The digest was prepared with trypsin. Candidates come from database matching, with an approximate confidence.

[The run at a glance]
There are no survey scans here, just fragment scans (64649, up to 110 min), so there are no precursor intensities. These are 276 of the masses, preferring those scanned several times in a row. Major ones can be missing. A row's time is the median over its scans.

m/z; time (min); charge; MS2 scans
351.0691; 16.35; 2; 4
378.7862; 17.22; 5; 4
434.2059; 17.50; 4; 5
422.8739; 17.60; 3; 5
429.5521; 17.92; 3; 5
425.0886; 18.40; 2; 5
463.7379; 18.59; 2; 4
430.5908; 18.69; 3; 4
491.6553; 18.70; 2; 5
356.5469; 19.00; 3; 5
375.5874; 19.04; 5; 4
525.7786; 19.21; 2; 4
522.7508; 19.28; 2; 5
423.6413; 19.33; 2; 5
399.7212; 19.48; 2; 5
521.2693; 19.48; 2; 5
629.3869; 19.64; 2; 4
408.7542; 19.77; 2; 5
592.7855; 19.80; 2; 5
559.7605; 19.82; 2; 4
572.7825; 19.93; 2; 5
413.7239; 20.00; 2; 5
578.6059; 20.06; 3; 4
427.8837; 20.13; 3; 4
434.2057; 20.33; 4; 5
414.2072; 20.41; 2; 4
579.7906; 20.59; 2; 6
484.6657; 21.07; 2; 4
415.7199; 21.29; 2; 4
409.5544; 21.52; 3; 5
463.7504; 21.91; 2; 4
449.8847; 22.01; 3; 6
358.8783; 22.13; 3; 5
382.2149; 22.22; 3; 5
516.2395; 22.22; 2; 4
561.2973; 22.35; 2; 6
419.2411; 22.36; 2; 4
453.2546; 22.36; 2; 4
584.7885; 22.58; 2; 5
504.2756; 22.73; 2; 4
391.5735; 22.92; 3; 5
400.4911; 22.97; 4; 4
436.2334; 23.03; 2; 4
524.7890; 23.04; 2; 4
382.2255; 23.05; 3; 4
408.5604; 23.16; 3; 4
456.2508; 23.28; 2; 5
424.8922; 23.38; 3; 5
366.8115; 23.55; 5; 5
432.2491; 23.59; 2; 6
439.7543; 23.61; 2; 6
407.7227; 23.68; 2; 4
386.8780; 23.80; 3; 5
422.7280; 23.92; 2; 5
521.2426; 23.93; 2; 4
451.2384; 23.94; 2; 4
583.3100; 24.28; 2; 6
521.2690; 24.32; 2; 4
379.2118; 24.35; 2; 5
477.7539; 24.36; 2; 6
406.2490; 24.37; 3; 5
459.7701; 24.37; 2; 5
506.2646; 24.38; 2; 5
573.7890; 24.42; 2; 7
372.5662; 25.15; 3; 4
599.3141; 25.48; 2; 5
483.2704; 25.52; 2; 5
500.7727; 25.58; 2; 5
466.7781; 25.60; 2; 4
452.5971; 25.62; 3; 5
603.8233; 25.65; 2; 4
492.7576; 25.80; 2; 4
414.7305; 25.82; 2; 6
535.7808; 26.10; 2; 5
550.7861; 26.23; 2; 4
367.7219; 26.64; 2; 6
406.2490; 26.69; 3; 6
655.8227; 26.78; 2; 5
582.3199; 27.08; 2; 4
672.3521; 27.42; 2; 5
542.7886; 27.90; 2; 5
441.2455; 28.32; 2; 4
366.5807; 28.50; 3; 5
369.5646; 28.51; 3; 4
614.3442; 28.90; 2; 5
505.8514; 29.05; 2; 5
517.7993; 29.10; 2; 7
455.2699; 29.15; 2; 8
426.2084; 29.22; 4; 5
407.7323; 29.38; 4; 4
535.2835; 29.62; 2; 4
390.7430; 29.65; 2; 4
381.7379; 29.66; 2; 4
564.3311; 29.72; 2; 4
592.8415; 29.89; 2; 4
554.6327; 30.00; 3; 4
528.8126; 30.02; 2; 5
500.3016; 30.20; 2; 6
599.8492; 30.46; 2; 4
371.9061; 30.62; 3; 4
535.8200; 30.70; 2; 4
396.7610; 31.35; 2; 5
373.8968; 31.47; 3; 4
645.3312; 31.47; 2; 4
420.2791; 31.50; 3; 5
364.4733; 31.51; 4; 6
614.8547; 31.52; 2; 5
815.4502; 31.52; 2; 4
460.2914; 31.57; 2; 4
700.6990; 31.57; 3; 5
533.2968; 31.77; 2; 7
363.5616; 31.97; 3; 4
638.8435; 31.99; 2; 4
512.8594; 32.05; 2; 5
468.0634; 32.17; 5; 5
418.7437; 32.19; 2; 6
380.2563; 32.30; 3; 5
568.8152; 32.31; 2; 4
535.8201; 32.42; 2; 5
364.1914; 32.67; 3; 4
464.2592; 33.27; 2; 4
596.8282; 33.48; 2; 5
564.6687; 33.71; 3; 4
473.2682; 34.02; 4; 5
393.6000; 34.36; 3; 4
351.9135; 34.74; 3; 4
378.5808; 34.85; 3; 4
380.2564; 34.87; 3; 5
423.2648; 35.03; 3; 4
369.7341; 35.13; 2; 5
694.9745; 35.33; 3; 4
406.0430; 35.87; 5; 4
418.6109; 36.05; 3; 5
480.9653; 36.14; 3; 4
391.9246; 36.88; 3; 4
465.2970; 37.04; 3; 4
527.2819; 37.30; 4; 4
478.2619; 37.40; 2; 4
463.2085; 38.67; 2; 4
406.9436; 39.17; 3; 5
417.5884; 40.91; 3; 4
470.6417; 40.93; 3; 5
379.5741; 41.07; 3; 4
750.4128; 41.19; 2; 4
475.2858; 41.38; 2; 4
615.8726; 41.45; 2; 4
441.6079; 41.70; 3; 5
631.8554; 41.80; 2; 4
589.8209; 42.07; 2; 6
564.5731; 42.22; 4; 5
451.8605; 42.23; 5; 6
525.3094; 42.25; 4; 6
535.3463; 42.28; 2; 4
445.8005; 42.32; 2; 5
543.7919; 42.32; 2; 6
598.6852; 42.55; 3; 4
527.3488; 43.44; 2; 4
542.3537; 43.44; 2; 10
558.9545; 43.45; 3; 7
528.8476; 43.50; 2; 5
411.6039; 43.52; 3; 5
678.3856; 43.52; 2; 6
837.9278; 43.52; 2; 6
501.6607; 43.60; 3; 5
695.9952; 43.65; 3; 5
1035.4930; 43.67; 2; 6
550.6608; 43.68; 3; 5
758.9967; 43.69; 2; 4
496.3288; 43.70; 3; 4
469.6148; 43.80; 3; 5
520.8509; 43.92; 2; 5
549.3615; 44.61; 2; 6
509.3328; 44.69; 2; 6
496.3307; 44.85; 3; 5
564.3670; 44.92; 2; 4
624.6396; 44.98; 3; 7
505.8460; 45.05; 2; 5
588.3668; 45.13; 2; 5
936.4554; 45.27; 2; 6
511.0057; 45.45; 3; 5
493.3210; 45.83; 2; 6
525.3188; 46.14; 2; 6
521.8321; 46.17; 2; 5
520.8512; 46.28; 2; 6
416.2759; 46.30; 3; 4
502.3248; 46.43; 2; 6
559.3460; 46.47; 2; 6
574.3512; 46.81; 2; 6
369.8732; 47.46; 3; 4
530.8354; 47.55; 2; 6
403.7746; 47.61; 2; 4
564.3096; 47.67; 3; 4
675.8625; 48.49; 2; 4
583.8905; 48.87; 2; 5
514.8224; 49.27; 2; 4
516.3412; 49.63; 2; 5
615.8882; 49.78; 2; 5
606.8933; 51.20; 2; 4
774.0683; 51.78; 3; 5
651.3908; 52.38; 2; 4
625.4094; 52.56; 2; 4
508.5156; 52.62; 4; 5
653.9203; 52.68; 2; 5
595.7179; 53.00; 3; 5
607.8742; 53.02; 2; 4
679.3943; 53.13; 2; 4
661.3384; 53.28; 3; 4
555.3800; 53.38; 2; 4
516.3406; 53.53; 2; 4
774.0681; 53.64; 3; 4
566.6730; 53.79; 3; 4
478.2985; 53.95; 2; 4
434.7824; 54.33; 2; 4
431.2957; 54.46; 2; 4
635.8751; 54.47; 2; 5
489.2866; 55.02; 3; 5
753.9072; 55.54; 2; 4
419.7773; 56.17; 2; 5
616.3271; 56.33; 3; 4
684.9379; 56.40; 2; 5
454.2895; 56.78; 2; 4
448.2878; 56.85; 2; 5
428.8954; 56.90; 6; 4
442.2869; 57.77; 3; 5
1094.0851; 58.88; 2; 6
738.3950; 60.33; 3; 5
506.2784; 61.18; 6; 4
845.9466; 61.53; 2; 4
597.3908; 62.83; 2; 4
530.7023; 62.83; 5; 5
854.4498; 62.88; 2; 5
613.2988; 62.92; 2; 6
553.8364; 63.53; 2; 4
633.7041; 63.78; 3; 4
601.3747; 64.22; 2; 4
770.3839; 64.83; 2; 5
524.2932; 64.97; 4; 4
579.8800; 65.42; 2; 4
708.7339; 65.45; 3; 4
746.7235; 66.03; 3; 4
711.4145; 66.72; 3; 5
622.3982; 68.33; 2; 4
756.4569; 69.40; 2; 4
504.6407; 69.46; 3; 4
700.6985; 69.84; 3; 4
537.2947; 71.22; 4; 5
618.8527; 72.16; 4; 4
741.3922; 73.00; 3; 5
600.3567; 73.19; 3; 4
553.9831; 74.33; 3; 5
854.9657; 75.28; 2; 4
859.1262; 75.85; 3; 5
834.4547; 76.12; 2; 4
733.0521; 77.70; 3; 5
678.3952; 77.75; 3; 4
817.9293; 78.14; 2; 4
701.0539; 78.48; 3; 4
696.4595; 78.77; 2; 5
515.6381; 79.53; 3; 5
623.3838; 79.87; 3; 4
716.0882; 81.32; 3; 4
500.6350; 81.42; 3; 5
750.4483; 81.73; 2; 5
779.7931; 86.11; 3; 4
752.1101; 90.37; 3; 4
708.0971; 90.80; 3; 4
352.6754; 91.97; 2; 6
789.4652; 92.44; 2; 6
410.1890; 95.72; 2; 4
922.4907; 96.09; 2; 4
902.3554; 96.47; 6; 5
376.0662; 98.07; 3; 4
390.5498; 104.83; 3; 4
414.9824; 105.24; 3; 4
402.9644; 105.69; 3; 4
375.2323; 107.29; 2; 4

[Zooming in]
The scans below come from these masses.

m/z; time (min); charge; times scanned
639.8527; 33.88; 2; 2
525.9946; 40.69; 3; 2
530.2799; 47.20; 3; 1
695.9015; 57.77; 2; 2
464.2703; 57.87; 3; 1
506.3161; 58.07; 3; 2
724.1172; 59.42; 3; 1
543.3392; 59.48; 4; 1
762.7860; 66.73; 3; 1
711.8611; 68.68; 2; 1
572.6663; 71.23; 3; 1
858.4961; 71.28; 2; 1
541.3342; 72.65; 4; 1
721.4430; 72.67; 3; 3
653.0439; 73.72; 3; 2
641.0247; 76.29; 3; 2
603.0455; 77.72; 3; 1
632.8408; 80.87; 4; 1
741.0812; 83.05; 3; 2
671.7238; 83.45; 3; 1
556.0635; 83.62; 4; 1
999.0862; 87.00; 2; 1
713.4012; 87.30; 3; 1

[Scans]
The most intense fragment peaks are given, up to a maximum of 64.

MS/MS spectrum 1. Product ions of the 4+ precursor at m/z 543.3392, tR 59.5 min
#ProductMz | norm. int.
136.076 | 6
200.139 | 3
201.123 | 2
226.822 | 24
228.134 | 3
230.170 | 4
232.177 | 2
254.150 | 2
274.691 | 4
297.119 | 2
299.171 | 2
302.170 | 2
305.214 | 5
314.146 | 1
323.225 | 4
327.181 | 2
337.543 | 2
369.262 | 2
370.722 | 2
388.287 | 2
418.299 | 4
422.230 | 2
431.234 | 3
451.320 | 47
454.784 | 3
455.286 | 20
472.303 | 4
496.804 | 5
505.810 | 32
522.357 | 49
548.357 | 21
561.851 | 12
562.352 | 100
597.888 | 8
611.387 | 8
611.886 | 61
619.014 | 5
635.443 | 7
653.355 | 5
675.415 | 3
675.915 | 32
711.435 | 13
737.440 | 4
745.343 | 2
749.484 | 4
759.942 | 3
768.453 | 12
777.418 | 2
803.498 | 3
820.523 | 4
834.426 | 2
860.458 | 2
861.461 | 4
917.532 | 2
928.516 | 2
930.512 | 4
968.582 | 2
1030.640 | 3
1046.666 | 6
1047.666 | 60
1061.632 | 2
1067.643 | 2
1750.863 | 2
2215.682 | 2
Labelled peaks: 451.320 y1 +K[+304.2071] | 522.357 y2 +A | 635.443 y3 +L | 749.484 y4 +N | 820.523 y5 +A | 369.262 b1(2+) +[+304.2071]-K[+304.2071] | 455.286 b3(2+) +GD | 505.810 b4(2+) +T | 562.352 b5(2+) +L | 611.886 b6(2+) +V | 675.915 b7(2+) +Q | 711.435 b8(2+) +A | 768.453 b9(2+) +N | 803.498 y5-NH3 | 496.804 b4-H2O(2+) | 759.942 b9-NH3(2+) | 200.139 int(VQ-CO) | 228.134 int(VQ) | 299.171 int(VQA) | 314.146 int(QAN) | 305.214 intact tag
Candidates, best first:
  [+304.2071]-K[+304.2071]GDTLVQANLAK[+304.2071] (99%)

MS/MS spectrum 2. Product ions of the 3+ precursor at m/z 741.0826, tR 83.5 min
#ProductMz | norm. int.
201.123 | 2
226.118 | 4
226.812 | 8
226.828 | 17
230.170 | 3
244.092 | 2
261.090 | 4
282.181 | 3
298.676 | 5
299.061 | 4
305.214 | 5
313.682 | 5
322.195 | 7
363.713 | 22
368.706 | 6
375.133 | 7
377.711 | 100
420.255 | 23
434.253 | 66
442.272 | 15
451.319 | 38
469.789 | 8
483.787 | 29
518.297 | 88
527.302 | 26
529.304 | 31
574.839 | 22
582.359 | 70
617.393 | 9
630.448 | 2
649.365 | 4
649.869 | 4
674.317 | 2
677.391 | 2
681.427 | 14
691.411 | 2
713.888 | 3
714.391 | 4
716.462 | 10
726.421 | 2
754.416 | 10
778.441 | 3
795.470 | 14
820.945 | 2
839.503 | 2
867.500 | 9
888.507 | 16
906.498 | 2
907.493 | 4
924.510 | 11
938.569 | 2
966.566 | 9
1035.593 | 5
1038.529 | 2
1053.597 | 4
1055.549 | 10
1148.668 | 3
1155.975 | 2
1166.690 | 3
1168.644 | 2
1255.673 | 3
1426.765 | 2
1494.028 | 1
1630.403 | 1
Labelled peaks: 451.319 y1 +K[+304.2071] | 582.359 y2 +M | 681.427 y3 +V | 795.470 y4 +N | 924.510 y5 +E | 1055.549 y6 +M | 1168.644 y7 +I | 1255.673 y8 +S | 442.272 b1 +[+304.2071]-H | 529.304 b2 +S | 313.682 b3(2+) +P | 754.416 b4 +Q | 377.711 b4(2+) | 867.500 b5 +L | 434.253 b5(2+) | 966.566 b6 +V | 483.787 b6(2+) | 1053.597 b7 +S | 527.302 b7(2+) | 1166.690 b8 +I | 649.365 b9(2+) +M | 1426.765 b10 +E | 713.888 b10(2+) | 778.441 y4-NH3 | 906.498 y5-H2O | 907.493 y5-NH3 | 1038.529 y6-NH3 | 368.706 b4-H2O(2+) | 1035.593 b7-H2O | 518.297 b7-H2O(2+) | 1148.668 b8-H2O | 574.839 b8-H2O(2+) | 726.421 a4 | 839.503 a5 | 938.569 a6 | 201.123 int(SI) | 226.118 int(PQ) | 244.092 int(EN) | 261.090 int(ME) | 375.133 int(MEN) | 305.214 intact tag | 649.869 b9(2+) M+1 | 714.391 b10(2+) M+1
Candidates, best first:
  [+304.2071]-HSPQLVSIMENVMK[+304.2071] (99%)

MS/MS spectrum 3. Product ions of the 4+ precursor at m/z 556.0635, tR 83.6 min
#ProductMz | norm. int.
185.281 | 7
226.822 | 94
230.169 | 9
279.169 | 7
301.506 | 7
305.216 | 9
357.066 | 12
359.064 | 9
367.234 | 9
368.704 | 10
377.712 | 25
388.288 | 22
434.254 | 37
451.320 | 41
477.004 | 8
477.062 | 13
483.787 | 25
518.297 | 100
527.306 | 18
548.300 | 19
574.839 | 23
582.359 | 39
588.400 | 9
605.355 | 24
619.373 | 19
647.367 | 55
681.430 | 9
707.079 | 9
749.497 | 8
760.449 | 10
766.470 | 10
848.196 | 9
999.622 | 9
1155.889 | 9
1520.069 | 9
Same neutral mass as scan 2, in a different charge state and at about the same time. Shared peaks include scan 2's b4(2+), b5(2+), b6(2+), b7(2+), y1, y2 and y3.
Labelled peaks: 451.320 y1 +K[+304.2071] | 582.359 y2 +M | 681.430 y3 +V | 377.712 b4(2+) | 434.254 b5(2+) +L | 483.787 b6(2+) +V | 527.306 b7(2+) +S | 368.704 b4-H2O(2+) | 518.297 b7-H2O(2+) | 574.839 b8-H2O(2+) | 305.216 intact tag
Candidates, best first:
  [+304.2071]-HSPQLVSIMENVMK[+304.2071] (99%)

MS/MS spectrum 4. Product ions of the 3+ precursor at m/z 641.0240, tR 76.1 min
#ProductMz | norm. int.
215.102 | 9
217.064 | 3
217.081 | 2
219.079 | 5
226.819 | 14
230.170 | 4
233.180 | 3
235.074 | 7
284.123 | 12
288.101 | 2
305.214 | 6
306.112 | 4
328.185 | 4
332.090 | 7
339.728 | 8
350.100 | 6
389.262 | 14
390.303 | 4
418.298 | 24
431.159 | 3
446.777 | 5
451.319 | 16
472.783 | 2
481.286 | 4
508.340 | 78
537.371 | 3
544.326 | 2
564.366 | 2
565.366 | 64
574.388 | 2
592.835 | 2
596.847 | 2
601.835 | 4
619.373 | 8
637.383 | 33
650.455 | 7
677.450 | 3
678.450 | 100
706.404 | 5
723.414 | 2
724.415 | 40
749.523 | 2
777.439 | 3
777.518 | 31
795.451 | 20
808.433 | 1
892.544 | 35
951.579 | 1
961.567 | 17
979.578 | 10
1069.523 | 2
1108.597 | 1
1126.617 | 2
Labelled peaks: 451.319 y1 +K[+304.2071] | 508.340 y2 +G | 637.383 y3 +E | 724.415 y4 +S | 795.451 y5 +A | 418.298 b1 +[+304.2071]-L | 565.366 b2 +F | 678.450 b3 +I | 777.518 b4 +V | 892.544 b5 +D | 979.578 b6 +S | 1126.617 b7 +M[+15.9949] | 619.373 y3-H2O | 706.404 y4-H2O | 777.439 y5-H2O | 961.567 b6-H2O | 1108.597 b7-H2O | 390.303 a1 | 537.371 a2 | 650.455 a3 | 749.523 a4 | 951.579 a6 | 215.102 int(VD) | 217.064 int(SM[+15.9949]-H2O) | 217.081 int(SE) | 219.079 int(M[+15.9949]A) | 235.074 int(SM[+15.9949]) | 288.101 int(SM[+15.9949]A-H2O) | 306.112 int(SM[+15.9949]A) | 328.185 int(IVD) | 332.090 int(DSM[+15.9949]-H2O) | 350.100 int(DSM[+15.9949]) | 305.214 intact tag
Candidates, best first:
  [+304.2071]-LFIVDSM[+15.9949]ASEGK[+304.2071] (99%)

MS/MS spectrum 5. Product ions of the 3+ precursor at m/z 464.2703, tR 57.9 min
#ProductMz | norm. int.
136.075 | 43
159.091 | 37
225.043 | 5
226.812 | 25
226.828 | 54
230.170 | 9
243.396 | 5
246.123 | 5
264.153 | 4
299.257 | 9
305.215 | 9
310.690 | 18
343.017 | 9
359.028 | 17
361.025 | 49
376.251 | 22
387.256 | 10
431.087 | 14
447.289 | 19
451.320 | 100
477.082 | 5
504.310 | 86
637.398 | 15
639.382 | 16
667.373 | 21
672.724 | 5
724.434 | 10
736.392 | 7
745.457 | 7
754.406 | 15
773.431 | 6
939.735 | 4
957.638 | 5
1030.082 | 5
Labelled peaks: 451.320 y1 +K[+304.2071] | 637.398 y2 +W | 724.434 y3 +S | 376.251 b1 +[+304.2071]-A | 447.289 b2 +A | 504.310 b3 +G | 667.373 b4 +Y | 754.406 b5 +S | 310.690 y2-NH3(2+) | 736.392 b5-H2O | 639.382 a4 | 136.075 immonium Y | 159.091 immonium W | 305.215 intact tag
Candidates, best first:
  [+304.2071]-AAGYSWK[+304.2071] (99%)

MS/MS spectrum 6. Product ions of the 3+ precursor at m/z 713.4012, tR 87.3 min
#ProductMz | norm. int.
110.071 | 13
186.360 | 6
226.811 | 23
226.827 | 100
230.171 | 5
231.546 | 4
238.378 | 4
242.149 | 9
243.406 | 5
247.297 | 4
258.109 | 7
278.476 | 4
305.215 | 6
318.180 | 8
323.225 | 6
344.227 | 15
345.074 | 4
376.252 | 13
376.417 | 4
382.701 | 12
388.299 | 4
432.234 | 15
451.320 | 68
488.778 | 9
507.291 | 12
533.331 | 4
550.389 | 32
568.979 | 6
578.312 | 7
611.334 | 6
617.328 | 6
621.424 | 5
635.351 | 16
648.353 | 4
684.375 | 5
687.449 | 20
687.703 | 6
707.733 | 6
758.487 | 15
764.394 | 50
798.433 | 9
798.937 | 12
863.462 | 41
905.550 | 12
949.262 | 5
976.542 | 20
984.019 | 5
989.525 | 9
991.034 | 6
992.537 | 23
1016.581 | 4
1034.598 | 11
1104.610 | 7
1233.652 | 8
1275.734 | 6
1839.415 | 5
Labelled peaks: 451.320 y1 +K[+304.2071] | 550.389 y2 +V | 687.449 y3 +H | 344.227 y3(2+) | 758.487 y4 +A | 905.550 y5 +F | 1034.598 y6 +Q[+0.9840] | 1275.734 y8 +LQ | 376.252 b1 +[+304.2071]-A | 507.291 b2 +M | 635.351 b3 +Q | 764.394 b4 +E | 863.462 b5 +V | 976.542 b6 +L | 1104.610 b7 +Q | 1233.652 b8 +Q[+0.9840] | 707.733 p-NH3(3+) | 242.149 int(LQ) | 258.109 int(QE) | 110.071 immonium H | 305.215 intact tag
Candidates, best first:
  [+304.2071]-AMQEVLQQ[+0.9840]FAHVK[+304.2071] (98%)

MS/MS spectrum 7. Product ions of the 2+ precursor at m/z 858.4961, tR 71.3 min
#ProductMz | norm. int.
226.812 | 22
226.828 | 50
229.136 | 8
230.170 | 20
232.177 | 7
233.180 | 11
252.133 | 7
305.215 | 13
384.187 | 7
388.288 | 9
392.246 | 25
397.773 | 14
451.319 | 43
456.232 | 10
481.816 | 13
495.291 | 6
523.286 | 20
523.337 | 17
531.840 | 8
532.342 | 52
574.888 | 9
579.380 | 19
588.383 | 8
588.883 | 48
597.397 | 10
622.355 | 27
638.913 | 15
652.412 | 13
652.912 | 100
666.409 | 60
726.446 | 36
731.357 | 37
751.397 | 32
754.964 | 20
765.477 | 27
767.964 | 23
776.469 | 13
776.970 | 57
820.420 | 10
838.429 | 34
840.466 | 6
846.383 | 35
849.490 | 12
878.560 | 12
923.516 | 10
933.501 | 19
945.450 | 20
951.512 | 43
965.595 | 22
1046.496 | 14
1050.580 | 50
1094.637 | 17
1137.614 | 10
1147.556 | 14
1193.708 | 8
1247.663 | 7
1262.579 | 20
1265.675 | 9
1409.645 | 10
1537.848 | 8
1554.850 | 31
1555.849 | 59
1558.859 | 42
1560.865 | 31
Labelled peaks: 451.319 y1 +K[+304.2071] | 579.380 y2 +Q | 666.409 y3 +S | 765.477 y4 +V | 878.560 y5 +L | 965.595 y6 +S | 1094.637 y7 +E | 1193.708 y8 +V | 392.246 b1 +[+304.2071]-S | 523.286 b2 +M | 622.355 b3 +V | 751.397 b4 +E | 838.429 b5 +S | 951.512 b6 +L | 1050.580 b7 +V | 1137.614 b8 +S | 1265.675 b9 +Q | 820.420 b5-H2O | 933.501 b6-H2O | 1247.663 b9-H2O | 495.291 a2 | 923.516 a6 | 849.490 p-H2O(2+) | 305.215 intact tag
Candidates, best first:
  [+304.2071]-SMVESLVSQK[+304.2071] (99%)
Likely also present: [+304.2071]-GK[+304.2071]PATLQFTPTANSFDTTVDFQGSHR (4+, m/z 858.70): 456.232 y4 | 731.357 y6 | 846.383 y7 | 945.450 y8 | 1046.496 y9 | 1262.579 y11 | 1409.645 y12

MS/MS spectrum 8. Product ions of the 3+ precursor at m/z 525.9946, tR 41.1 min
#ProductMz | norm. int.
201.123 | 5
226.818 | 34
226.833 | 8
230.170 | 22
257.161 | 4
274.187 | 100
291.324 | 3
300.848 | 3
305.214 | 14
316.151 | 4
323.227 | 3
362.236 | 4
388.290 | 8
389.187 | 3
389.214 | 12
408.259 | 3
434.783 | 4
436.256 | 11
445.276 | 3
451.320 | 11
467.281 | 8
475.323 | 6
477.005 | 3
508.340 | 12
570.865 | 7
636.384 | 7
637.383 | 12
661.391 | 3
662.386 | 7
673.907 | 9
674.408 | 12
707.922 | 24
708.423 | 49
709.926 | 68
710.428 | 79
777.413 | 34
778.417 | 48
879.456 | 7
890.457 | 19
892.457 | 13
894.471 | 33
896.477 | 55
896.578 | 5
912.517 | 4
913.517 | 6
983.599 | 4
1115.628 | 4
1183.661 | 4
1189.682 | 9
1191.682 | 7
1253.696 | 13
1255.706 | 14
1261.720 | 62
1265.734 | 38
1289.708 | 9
Labelled peaks: nothing assigned
Candidates, best first: no confident match

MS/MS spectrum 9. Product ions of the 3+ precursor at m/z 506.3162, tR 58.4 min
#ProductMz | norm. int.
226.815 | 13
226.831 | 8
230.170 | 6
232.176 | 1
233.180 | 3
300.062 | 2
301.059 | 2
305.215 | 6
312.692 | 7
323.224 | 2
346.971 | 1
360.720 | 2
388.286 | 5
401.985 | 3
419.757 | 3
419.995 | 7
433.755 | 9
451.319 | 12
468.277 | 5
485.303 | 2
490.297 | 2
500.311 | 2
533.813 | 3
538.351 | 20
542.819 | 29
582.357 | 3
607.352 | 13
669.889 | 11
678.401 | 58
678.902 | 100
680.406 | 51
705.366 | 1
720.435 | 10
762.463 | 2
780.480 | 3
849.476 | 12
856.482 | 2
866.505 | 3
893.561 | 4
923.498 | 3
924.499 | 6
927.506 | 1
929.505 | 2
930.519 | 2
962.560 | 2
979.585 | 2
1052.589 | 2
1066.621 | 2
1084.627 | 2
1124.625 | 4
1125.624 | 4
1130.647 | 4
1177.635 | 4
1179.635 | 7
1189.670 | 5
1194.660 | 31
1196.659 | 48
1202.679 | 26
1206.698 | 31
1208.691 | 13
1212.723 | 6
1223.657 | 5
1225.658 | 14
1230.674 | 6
Labelled peaks: 451.319 y1 +K[+304.2071] | 538.351 y2 +S | 780.480 y4 +EL | 893.561 y5 +L | 468.277 b1 +[+304.2071]-Y | 312.692 b2(2+) +R | 866.505 b4 +LE | 433.755 b4(2+) | 979.585 b5 +L | 490.297 b5(2+) | 1066.621 b6 +S | 533.813 b6(2+) | 762.463 y4-H2O | 607.352 b2-NH3 | 720.435 b3-NH3 | 360.720 b3-NH3(2+) | 849.476 b4-NH3 | 962.560 b5-NH3 | 500.311 p-H2O(3+) | 305.215 intact tag
Candidates, best first:
  [+304.2071]-YRLELSK[+304.2071] (99%)

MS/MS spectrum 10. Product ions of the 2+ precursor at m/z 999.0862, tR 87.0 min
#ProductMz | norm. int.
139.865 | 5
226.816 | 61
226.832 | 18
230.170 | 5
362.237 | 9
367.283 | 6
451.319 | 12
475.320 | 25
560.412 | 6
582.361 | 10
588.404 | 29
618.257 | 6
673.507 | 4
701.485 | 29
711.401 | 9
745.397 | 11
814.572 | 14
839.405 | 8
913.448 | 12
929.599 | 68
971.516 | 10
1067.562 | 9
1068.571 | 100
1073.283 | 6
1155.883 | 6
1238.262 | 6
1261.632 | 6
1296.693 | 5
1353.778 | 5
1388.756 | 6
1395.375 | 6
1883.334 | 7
Labelled peaks: 451.319 y1 +K[+304.2071] | 582.361 y2 +M | 711.401 y3 +E | 971.516 y5 +PY | 1068.571 y6 +P | 1296.693 y8 +ID | 362.237 b1 +[+304.2071]-G | 475.320 b2 +L | 588.404 b3 +I | 701.485 b4 +L | 814.572 b5 +I | 929.599 b6 +D | 560.412 a3 | 618.257 int(PPYEM)
Candidates, best first:
  [+304.2071]-GLILIDPPYEMK[+304.2071] (99%)

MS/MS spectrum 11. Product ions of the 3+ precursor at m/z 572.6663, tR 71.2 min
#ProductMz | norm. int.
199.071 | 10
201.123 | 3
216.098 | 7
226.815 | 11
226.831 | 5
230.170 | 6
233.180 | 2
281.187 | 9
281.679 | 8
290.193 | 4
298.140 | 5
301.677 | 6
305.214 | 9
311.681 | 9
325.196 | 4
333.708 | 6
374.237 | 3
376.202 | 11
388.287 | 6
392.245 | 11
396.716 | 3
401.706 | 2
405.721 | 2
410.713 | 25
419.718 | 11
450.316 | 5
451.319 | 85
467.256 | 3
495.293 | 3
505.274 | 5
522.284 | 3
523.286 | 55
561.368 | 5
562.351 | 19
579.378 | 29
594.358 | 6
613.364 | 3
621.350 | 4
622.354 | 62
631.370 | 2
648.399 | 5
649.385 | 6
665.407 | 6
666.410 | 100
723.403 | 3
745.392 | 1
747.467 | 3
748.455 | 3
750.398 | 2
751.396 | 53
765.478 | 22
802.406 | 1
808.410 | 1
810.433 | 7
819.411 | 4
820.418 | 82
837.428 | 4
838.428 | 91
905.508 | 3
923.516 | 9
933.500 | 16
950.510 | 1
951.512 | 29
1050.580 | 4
The same neutral mass as scan 7, in a different charge state and at about the same time. The peaks in common include scan 7's b4, b5, b6, b7, y1, y2, y3 and y4.
Labelled peaks: 451.319 y1 +K[+304.2071] | 579.378 y2 +Q | 290.193 y2(2+) | 666.410 y3 +S | 333.708 y3(2+) | 765.478 y4 +V | 392.245 b1 +[+304.2071]-S | 523.286 b2 +M | 622.354 b3 +V | 751.396 b4 +E | 838.428 b5 +S | 951.512 b6 +L | 1050.580 b7 +V | 561.368 y2-H2O | 562.351 y2-NH3 | 281.679 y2-NH3(2+) | 648.399 y3-H2O | 649.385 y3-NH3 | 325.196 y3-NH3(2+) | 747.467 y4-H2O | 748.455 y4-NH3 | 374.237 y4-H2O(2+) | 505.274 b2-H2O | 820.418 b5-H2O | 933.500 b6-H2O | 495.293 a2 | 594.358 a3 | 723.403 a4 | 810.433 a5 | 923.516 a6 | 201.123 int(SL) | 216.098 int(SQ) | 305.214 intact tag
Candidates, best first:
  [+304.2071]-SMVESLVSQK[+304.2071] (99%)

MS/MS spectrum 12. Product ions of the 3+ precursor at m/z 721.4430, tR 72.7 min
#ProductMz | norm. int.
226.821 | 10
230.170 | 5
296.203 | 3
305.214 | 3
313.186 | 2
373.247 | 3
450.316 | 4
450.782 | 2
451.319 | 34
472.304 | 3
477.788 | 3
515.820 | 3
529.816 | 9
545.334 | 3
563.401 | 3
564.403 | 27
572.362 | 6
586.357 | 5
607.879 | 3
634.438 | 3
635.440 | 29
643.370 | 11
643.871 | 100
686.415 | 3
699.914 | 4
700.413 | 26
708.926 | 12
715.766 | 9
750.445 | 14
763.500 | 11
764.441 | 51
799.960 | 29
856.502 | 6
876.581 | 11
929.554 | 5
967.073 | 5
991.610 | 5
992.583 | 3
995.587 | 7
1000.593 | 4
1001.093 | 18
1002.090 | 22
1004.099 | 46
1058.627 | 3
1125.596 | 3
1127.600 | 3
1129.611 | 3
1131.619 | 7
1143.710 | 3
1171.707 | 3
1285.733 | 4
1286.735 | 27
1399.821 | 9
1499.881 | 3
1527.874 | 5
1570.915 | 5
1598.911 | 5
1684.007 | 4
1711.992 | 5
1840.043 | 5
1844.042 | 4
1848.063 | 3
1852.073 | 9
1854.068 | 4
Labelled peaks: 451.319 y1 +K[+304.2071] | 564.403 y2 +L | 635.440 y3 +A | 763.500 y4 +Q | 876.581 y5 +L | 991.610 y6 +D | 450.782 b5(2+) | 1058.627 b7 +AS | 529.816 b7(2+) | 1171.707 b8 +L | 586.357 b8(2+) | 1286.735 b9 +D | 643.871 b9(2+) | 1399.821 b10 +L | 700.413 b10(2+) | 1527.874 b11 +Q | 764.441 b11(2+) | 1598.911 b12 +A | 799.960 b12(2+) | 1711.992 b13 +L | 856.502 b13(2+) | 545.334 b2-NH3 | 477.788 b6-NH3(2+) | 1143.710 a8 | 1499.881 a11 | 1570.915 a12 | 1684.007 a13 | 715.766 p-NH3(3+) | 313.186 int(IQA) | 305.214 intact tag
Candidates, best first:
  [+304.2071]-TRPIQASLDLQALK[+304.2071] (99%)

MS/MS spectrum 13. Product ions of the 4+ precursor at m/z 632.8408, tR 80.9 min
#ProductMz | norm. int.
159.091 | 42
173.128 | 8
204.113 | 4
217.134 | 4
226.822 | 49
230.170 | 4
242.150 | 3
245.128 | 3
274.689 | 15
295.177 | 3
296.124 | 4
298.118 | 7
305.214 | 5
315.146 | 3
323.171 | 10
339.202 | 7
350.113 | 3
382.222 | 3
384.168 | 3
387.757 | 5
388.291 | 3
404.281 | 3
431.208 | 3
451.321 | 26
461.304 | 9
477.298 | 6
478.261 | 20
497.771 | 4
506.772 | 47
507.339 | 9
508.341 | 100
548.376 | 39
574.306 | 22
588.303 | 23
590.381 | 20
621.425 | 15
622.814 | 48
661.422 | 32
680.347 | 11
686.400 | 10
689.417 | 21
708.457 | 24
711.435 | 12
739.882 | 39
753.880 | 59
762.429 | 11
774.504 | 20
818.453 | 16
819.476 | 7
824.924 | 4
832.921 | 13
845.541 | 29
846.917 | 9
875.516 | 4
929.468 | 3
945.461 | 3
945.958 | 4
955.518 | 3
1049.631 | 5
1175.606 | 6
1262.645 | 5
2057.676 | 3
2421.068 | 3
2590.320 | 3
Labelled peaks: 451.321 y1 +K[+304.2071] | 508.341 y2 +G | 621.425 y3 +L | 708.457 y4 +S | 461.304 b2 +[+304.2071]-GV | 689.417 b4 +ID | 818.453 b5 +E | 955.518 b6 +H | 478.261 b6(2+) | 506.772 b7(2+) +G | 1175.606 b8 +Y | 588.303 b8(2+) | 680.347 b10(2+) +SP | 753.880 b11(2+) +F | 846.917 b12(2+) +W | 497.771 b7-H2O(2+) | 622.814 b9-H2O(2+) | 945.461 b14-H2O(2+) | 945.958 b14-NH3(2+) | 217.134 int(PF-CO) | 245.128 int(PF) | 315.146 int(WQ) | 431.208 int(PFW) | 159.091 immonium W | 305.214 intact tag
Candidates, best first:
  [+304.2071]-GVIDEHGYSPFWQSLGK[+304.2071] (99%)
Likely also present: [+304.2071]-VGSILAPSEPGPAPLQYPK[+304.2071] (4+, m/z 633.12): 548.376 y2 | 661.422 b4 | 711.435 y3 | 774.504 b5 | 845.541 b6 | 1049.631 y6

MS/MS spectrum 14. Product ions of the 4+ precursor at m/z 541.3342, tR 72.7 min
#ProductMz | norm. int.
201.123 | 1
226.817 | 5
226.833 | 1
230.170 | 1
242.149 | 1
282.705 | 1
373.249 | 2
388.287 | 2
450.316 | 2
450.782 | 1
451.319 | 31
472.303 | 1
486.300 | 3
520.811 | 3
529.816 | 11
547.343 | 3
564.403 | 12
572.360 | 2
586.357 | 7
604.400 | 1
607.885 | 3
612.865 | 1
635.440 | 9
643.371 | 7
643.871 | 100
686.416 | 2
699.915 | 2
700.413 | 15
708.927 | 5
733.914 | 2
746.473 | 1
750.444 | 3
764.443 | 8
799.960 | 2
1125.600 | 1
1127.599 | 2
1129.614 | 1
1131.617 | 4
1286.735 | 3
The same neutral mass as scan 12, in a different charge state and at about the same time. The peaks in common include scan 12's b9, b9(2+), b10(2+), b11(2+), b12(2+), y1, y2 and y3.
Labelled peaks: 451.319 y1 +K[+304.2071] | 564.403 y2 +L | 282.705 y2(2+) | 635.440 y3 +A | 450.782 b5(2+) | 486.300 b6(2+) +A | 529.816 b7(2+) +S | 586.357 b8(2+) +L | 1286.735 b9 +D | 643.871 b9(2+) | 700.413 b10(2+) +L | 764.443 b11(2+) +Q | 799.960 b12(2+) +A | 746.473 y4-NH3 | 520.811 b7-H2O(2+) | 201.123 int(SL) | 242.149 int(IQ)
Candidates, best first:
  [+304.2071]-TRPIQASLDLQALK[+304.2071] (99%)

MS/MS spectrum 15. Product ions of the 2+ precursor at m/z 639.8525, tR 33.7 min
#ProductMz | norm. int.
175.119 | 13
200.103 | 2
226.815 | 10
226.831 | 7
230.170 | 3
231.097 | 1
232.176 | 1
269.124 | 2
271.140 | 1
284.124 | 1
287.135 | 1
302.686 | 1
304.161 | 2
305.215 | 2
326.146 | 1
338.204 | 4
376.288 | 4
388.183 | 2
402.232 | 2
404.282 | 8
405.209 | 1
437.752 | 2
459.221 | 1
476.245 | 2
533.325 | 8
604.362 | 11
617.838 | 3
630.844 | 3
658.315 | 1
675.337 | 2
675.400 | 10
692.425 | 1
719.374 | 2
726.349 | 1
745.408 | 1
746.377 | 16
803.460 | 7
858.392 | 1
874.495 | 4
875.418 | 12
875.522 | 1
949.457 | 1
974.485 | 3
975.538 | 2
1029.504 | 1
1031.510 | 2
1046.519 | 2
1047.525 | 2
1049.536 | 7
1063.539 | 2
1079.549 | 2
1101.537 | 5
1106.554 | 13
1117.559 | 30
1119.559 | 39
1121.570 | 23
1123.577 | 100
Labelled peaks: 175.119 y1 +R | 304.161 y2 +E | 405.209 y3 +T | 476.245 y4 +A | 675.337 y6 +AQ | 746.377 y7 +A | 875.418 y8 +E | 404.282 b1 +[+304.2071]-V | 533.325 b2 +E | 604.362 b3 +A | 675.400 b4 +A | 803.460 b5 +Q | 874.495 b6 +A | 975.538 b7 +T | 287.135 y2-NH3 | 388.183 y3-NH3 | 459.221 y4-NH3 | 658.315 y6-NH3 | 858.392 y8-NH3 | 376.288 a1 | 630.844 p-H2O(2+) | 271.140 int(AAQ) | 305.215 intact tag
Candidates, best first:
  [+304.2071]-VEAAQATER (99%)

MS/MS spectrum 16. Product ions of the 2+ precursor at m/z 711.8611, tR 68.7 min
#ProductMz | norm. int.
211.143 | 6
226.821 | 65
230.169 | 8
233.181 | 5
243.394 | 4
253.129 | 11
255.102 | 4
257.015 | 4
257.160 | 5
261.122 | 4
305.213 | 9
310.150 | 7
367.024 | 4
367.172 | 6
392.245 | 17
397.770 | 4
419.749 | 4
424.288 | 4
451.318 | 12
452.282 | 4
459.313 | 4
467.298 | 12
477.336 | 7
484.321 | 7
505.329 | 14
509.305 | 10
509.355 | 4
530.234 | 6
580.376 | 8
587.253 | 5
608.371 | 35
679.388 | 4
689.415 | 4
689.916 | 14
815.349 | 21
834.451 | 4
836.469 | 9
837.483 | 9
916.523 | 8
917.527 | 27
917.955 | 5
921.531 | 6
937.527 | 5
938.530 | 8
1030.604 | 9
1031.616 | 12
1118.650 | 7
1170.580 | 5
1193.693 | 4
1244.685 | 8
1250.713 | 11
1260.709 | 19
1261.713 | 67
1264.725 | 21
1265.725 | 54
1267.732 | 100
Labelled peaks: 253.129 y2 +PH | 310.150 y3 +G | 367.172 y4 +G | 530.234 y5 +Y | 587.253 y6 +G | 815.349 y8 +PM | 452.282 b1 +[+304.2071]-F | 509.305 b2 +G | 608.371 b3 +V | 836.469 b5 +PM | 1170.580 b9 | 424.288 a1 | 580.376 a3 | 305.213 intact tag
Candidates, best first:
  [+304.2071]-FGVPMGYGGPH (99%)

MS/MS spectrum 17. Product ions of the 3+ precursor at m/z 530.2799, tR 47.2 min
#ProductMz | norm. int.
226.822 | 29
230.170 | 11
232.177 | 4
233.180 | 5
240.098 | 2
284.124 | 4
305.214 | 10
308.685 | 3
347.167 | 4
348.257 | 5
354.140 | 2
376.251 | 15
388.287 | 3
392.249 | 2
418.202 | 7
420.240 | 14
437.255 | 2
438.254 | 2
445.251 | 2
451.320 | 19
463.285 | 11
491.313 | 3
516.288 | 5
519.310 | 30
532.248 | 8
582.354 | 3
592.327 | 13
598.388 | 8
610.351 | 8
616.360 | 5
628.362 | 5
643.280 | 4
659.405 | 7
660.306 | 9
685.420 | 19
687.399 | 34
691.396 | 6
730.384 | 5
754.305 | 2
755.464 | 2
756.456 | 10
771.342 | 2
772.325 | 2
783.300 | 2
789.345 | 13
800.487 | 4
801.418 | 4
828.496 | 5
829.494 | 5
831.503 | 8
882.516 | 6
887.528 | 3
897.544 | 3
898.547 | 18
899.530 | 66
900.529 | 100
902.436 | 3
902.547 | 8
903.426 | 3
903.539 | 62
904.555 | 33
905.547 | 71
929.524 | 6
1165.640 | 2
Labelled peaks: 347.167 y3 +GDR | 418.202 y4 +A | 532.248 y5 +N | 660.306 y6 +Q | 789.345 y7 +E | 902.436 y8 +I | 420.240 b1 +[+304.2071]-D | 519.310 b2 +V | 616.360 b3 +P | 687.399 b4 +A | 800.487 b5 +I | 929.524 b6 +E | 643.280 y6-NH3 | 771.342 y7-H2O | 772.325 y7-NH3 | 392.249 a1 | 491.313 a2 | 659.405 a4 | 305.214 intact tag
Candidates, best first:
  [+304.2071]-DVPAIEQNAGDR (99%)
Likely also present: [+304.2071]-TGEVPADVAAQAR (3+, m/z 530.29): 445.251 y4 | 463.285 b2 | 516.288 y5 | 592.327 b3 | 691.396 b4 | 730.384 y7 | 801.418 y8

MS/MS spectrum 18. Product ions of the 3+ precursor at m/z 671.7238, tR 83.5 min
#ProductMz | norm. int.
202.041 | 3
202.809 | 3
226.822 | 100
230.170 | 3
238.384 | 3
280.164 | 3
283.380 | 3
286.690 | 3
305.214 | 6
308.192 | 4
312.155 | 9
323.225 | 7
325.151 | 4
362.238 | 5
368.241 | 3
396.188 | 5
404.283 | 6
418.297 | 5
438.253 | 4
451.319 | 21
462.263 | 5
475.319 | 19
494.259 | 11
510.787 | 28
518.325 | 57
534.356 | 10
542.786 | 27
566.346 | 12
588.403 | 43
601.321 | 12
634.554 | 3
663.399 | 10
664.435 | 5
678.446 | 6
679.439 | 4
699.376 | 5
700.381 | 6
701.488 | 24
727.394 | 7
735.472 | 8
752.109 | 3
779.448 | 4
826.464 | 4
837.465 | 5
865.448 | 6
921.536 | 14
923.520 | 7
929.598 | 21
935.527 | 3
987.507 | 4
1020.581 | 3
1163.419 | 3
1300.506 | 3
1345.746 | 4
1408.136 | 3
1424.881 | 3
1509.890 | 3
Against scan 10, this peptide measures about 15.99 Da heavier. The peaks in common include scan 10's b1, b2, b3, b4, b6 and y1. Shifted by that mass: scan 10's y3 to 727.394, y5 to 987.507.
Labelled peaks: 451.319 y1 +K[+304.2071] | 727.394 y3 +EM[+15.9949] | 987.507 y5 +PY | 494.259 y5(2+) | 542.786 y6(2+) +P | 826.464 y11(2+) | 362.238 b1 +[+304.2071]-G | 475.319 b2 +L | 588.403 b3 +I | 701.488 b4 +L | 929.598 b6 +ID | 534.356 y2-CH4SO | 663.399 y3-CH4SO | 923.520 y5-CH4SO | 462.263 y5-CH4SO(2+) | 510.787 y6-CH4SO(2+) | 305.214 intact tag
Candidates, best first:
  [+304.2071]-GLILIDPPYEM[+15.9949]K[+304.2071] (99%)

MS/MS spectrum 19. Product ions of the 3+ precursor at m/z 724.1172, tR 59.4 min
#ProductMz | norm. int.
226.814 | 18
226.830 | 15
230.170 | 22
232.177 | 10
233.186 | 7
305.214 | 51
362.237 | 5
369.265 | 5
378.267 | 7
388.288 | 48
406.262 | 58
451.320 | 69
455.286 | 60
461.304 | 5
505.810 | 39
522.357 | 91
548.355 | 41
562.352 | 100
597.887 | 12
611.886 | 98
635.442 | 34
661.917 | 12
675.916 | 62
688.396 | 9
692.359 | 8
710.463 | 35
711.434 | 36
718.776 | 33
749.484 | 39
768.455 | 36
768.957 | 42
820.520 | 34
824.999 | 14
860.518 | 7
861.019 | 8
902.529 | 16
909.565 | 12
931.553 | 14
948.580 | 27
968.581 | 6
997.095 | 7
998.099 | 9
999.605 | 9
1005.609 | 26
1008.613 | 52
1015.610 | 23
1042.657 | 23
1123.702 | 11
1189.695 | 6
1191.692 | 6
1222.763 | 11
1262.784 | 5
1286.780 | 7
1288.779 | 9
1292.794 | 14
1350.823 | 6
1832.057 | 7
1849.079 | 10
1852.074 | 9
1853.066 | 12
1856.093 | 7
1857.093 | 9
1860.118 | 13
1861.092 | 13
Same neutral mass as scan 1, at another charge and at about the same time. Recurring here: scan 1's b7(2+), b8(2+), b9(2+), y1, y2, y3, y4 and y5.
Labelled peaks: 451.320 y1 +K[+304.2071] | 522.357 y2 +A | 635.442 y3 +L | 749.484 y4 +N | 820.520 y5 +A | 948.580 y6 +Q | 369.265 b1(2+) +[+304.2071]-K[+304.2071] | 909.565 b3 +GD | 455.286 b3(2+) | 505.810 b4(2+) +T | 1123.702 b5 +L | 562.352 b5(2+) | 1222.763 b6 +V | 611.886 b6(2+) | 1350.823 b7 +Q | 675.916 b7(2+) | 711.434 b8(2+) +A | 768.455 b9(2+) +N | 824.999 b10(2+) +L | 860.518 b11(2+) +A | 931.553 y6-NH3 | 305.214 intact tag | 768.957 b9(2+) M+1 | 861.019 b11(2+) M+1
Candidates, best first:
  [+304.2071]-K[+304.2071]GDTLVQANLAK[+304.2071] (99%)

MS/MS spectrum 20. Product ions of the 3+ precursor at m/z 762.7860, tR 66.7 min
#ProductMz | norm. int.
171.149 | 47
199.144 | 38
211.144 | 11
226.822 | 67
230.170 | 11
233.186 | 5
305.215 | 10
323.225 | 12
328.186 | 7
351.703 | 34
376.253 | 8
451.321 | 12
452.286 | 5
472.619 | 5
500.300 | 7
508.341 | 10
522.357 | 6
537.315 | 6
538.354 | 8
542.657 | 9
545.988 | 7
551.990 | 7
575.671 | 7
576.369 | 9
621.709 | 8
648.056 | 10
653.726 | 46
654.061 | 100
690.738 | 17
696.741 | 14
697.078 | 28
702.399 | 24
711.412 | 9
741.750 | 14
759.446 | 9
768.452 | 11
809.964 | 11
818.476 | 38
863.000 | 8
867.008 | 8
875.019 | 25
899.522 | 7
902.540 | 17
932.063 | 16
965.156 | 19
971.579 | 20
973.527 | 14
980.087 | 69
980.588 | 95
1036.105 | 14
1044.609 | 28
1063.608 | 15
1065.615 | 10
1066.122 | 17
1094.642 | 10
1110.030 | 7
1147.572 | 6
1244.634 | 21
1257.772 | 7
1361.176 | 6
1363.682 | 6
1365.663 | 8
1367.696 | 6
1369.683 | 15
Labelled peaks: 702.399 y6 | 351.703 y6(2+) | 711.412 y10(2+) | 818.476 y12(2+) +TL | 875.019 y13(2+) +I | 980.087 y15(2+) +PL | 653.726 y15(3+) | 1044.609 y16(2+) +E | 696.741 y16(3+) | 199.144 b2 +VV | 328.186 b3 +E | 759.446 y11-NH3(2+) | 809.964 y12-NH3(2+) | 971.579 y15-NH3(2+) | 171.149 a2 | 305.215 intact tag | 654.061 y15(3+) M+1 | 697.078 y16(3+) M+1 | 980.588 y15(2+) M+1
Candidates, best first:
  VVEPLITLAK[+304.2071]TDSVANRR (90%)

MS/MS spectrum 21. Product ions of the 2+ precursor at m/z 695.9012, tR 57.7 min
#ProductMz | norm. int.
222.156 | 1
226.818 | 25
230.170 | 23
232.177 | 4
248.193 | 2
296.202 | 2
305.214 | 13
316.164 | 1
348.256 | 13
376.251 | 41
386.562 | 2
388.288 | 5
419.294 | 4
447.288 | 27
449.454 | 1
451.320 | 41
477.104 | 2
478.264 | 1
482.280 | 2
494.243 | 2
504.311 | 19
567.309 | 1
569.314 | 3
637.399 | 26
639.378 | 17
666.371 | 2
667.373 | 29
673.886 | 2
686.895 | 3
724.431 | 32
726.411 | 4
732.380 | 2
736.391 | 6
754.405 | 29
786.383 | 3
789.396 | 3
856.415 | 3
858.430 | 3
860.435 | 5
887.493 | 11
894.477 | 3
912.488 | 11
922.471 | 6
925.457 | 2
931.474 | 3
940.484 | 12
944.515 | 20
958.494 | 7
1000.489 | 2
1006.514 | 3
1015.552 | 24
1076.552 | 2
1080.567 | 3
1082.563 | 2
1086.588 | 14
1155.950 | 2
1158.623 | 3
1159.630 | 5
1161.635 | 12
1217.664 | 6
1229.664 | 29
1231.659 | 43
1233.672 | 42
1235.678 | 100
The same neutral mass as scan 5, at another charge and at about the same time. Shared peaks include scan 5's b1, b2, b3, b4, b5, y1, y2 and y3.
Labelled peaks: 451.320 y1 +K[+304.2071] | 637.399 y2 +W | 724.431 y3 +S | 887.493 y4 +Y | 944.515 y5 +G | 1015.552 y6 +A | 376.251 b1 +[+304.2071]-A | 447.288 b2 +A | 504.311 b3 +G | 667.373 b4 +Y | 754.405 b5 +S | 940.484 b6 +W | 736.391 b5-H2O | 922.471 b6-H2O | 348.256 a1 | 419.294 a2 | 639.378 a4 | 726.411 a5 | 912.488 a6 | 686.895 p-H2O(2+) | 305.214 intact tag
Candidates, best first:
  [+304.2071]-AAGYSWK[+304.2071] (99%)

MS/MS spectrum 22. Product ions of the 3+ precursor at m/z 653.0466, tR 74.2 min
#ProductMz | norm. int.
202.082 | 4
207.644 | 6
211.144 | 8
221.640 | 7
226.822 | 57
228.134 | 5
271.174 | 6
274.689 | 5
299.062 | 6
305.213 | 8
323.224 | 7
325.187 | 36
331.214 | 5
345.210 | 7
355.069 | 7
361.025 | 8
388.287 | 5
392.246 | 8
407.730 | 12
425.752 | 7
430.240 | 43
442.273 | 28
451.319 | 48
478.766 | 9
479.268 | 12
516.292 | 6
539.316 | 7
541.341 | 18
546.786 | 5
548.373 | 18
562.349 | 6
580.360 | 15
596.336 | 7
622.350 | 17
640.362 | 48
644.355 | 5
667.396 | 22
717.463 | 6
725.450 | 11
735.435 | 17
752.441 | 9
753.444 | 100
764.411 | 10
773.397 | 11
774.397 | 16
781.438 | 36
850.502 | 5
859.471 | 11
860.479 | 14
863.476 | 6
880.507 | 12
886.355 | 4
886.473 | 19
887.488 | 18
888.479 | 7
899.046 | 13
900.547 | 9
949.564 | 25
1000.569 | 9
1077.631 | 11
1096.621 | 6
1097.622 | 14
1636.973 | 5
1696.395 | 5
Labelled peaks: 451.319 y1 +K[+304.2071] | 580.360 y2 +E | 667.396 y3 +S | 781.438 y4 +N | 880.507 y5 +V | 392.246 b1 +[+304.2071]-S | 539.316 b2 +F | 640.362 b3 +T | 753.444 b4 +L | 850.502 b5 +P | 949.564 b6 +V | 1077.631 b7 +Q | 562.349 y2-H2O | 764.411 y4-NH3 | 863.476 y5-NH3 | 622.350 b3-H2O | 735.435 b4-H2O | 725.450 a4 | 202.082 int(NS) | 211.144 int(LP) | 228.134 int(VQ) | 325.187 int(PVQ) | 305.213 intact tag
Candidates, best first:
  [+304.2071]-SFTLPVQVNSEK[+304.2071] (99%)

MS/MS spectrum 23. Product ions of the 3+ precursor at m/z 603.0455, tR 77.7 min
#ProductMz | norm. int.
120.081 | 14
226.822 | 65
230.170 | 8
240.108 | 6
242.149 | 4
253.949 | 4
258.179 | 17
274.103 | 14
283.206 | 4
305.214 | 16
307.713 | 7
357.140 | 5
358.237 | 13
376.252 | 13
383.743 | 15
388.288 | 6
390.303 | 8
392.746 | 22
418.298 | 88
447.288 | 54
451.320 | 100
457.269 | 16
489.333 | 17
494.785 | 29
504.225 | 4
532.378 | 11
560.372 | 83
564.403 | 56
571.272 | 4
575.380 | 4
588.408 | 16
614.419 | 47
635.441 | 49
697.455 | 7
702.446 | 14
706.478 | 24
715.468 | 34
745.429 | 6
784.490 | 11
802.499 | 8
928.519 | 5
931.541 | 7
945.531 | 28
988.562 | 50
Labelled peaks: 451.320 y1 +K[+304.2071] | 564.403 y2 +I | 635.441 y3 +A | 706.478 y4 +A | 418.298 b1 +[+304.2071]-I | 614.419 b3 +PV | 715.468 b4 +T | 802.499 b5 +S | 931.541 b6 +E | 988.562 b7 +G | 697.455 b4-H2O | 784.490 b5-H2O | 390.303 a1 | 242.149 int(GLA) | 274.103 int(SEG) | 571.272 int(PVTSEG) | 305.214 intact tag
Candidates, best first:
  [+304.2071]-IPVTSEGLAAIK[+304.2071] (99%)

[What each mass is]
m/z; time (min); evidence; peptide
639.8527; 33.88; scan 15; [+304.2071]-VEAAQATER
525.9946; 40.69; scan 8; unknown
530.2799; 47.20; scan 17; [+304.2071]-DVPAIEQNAGDR
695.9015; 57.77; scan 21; [+304.2071]-AAGYSWK[+304.2071]
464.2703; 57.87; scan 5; [+304.2071]-AAGYSWK[+304.2071]
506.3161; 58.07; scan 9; [+304.2071]-YRLELSK[+304.2071]
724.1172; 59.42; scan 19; [+304.2071]-K[+304.2071]GDTLVQANLAK[+304.2071]
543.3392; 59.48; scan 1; [+304.2071]-K[+304.2071]GDTLVQANLAK[+304.2071]
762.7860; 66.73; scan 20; VVEPLITLAK[+304.2071]TDSVANRR
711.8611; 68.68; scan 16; [+304.2071]-FGVPMGYGGPH
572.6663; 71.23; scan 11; [+304.2071]-SMVESLVSQK[+304.2071]
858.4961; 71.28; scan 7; [+304.2071]-SMVESLVSQK[+304.2071]
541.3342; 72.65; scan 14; [+304.2071]-TRPIQASLDLQALK[+304.2071]
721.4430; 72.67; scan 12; [+304.2071]-TRPIQASLDLQALK[+304.2071]
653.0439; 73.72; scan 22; [+304.2071]-SFTLPVQVNSEK[+304.2071]
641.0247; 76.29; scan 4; [+304.2071]-LFIVDSM[+15.9949]ASEGK[+304.2071]
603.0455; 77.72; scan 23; [+304.2071]-IPVTSEGLAAIK[+304.2071]
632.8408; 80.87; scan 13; [+304.2071]-GVIDEHGYSPFWQSLGK[+304.2071]
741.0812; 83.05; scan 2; [+304.2071]-HSPQLVSIMENVMK[+304.2071]
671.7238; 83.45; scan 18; [+304.2071]-GLILIDPPYEM[+15.9949]K[+304.2071]
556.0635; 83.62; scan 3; [+304.2071]-HSPQLVSIMENVMK[+304.2071]
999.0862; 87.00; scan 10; [+304.2071]-GLILIDPPYEMK[+304.2071]
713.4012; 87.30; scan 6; [+304.2071]-AMQEVLQQ[+0.9840]FAHVK[+304.2071]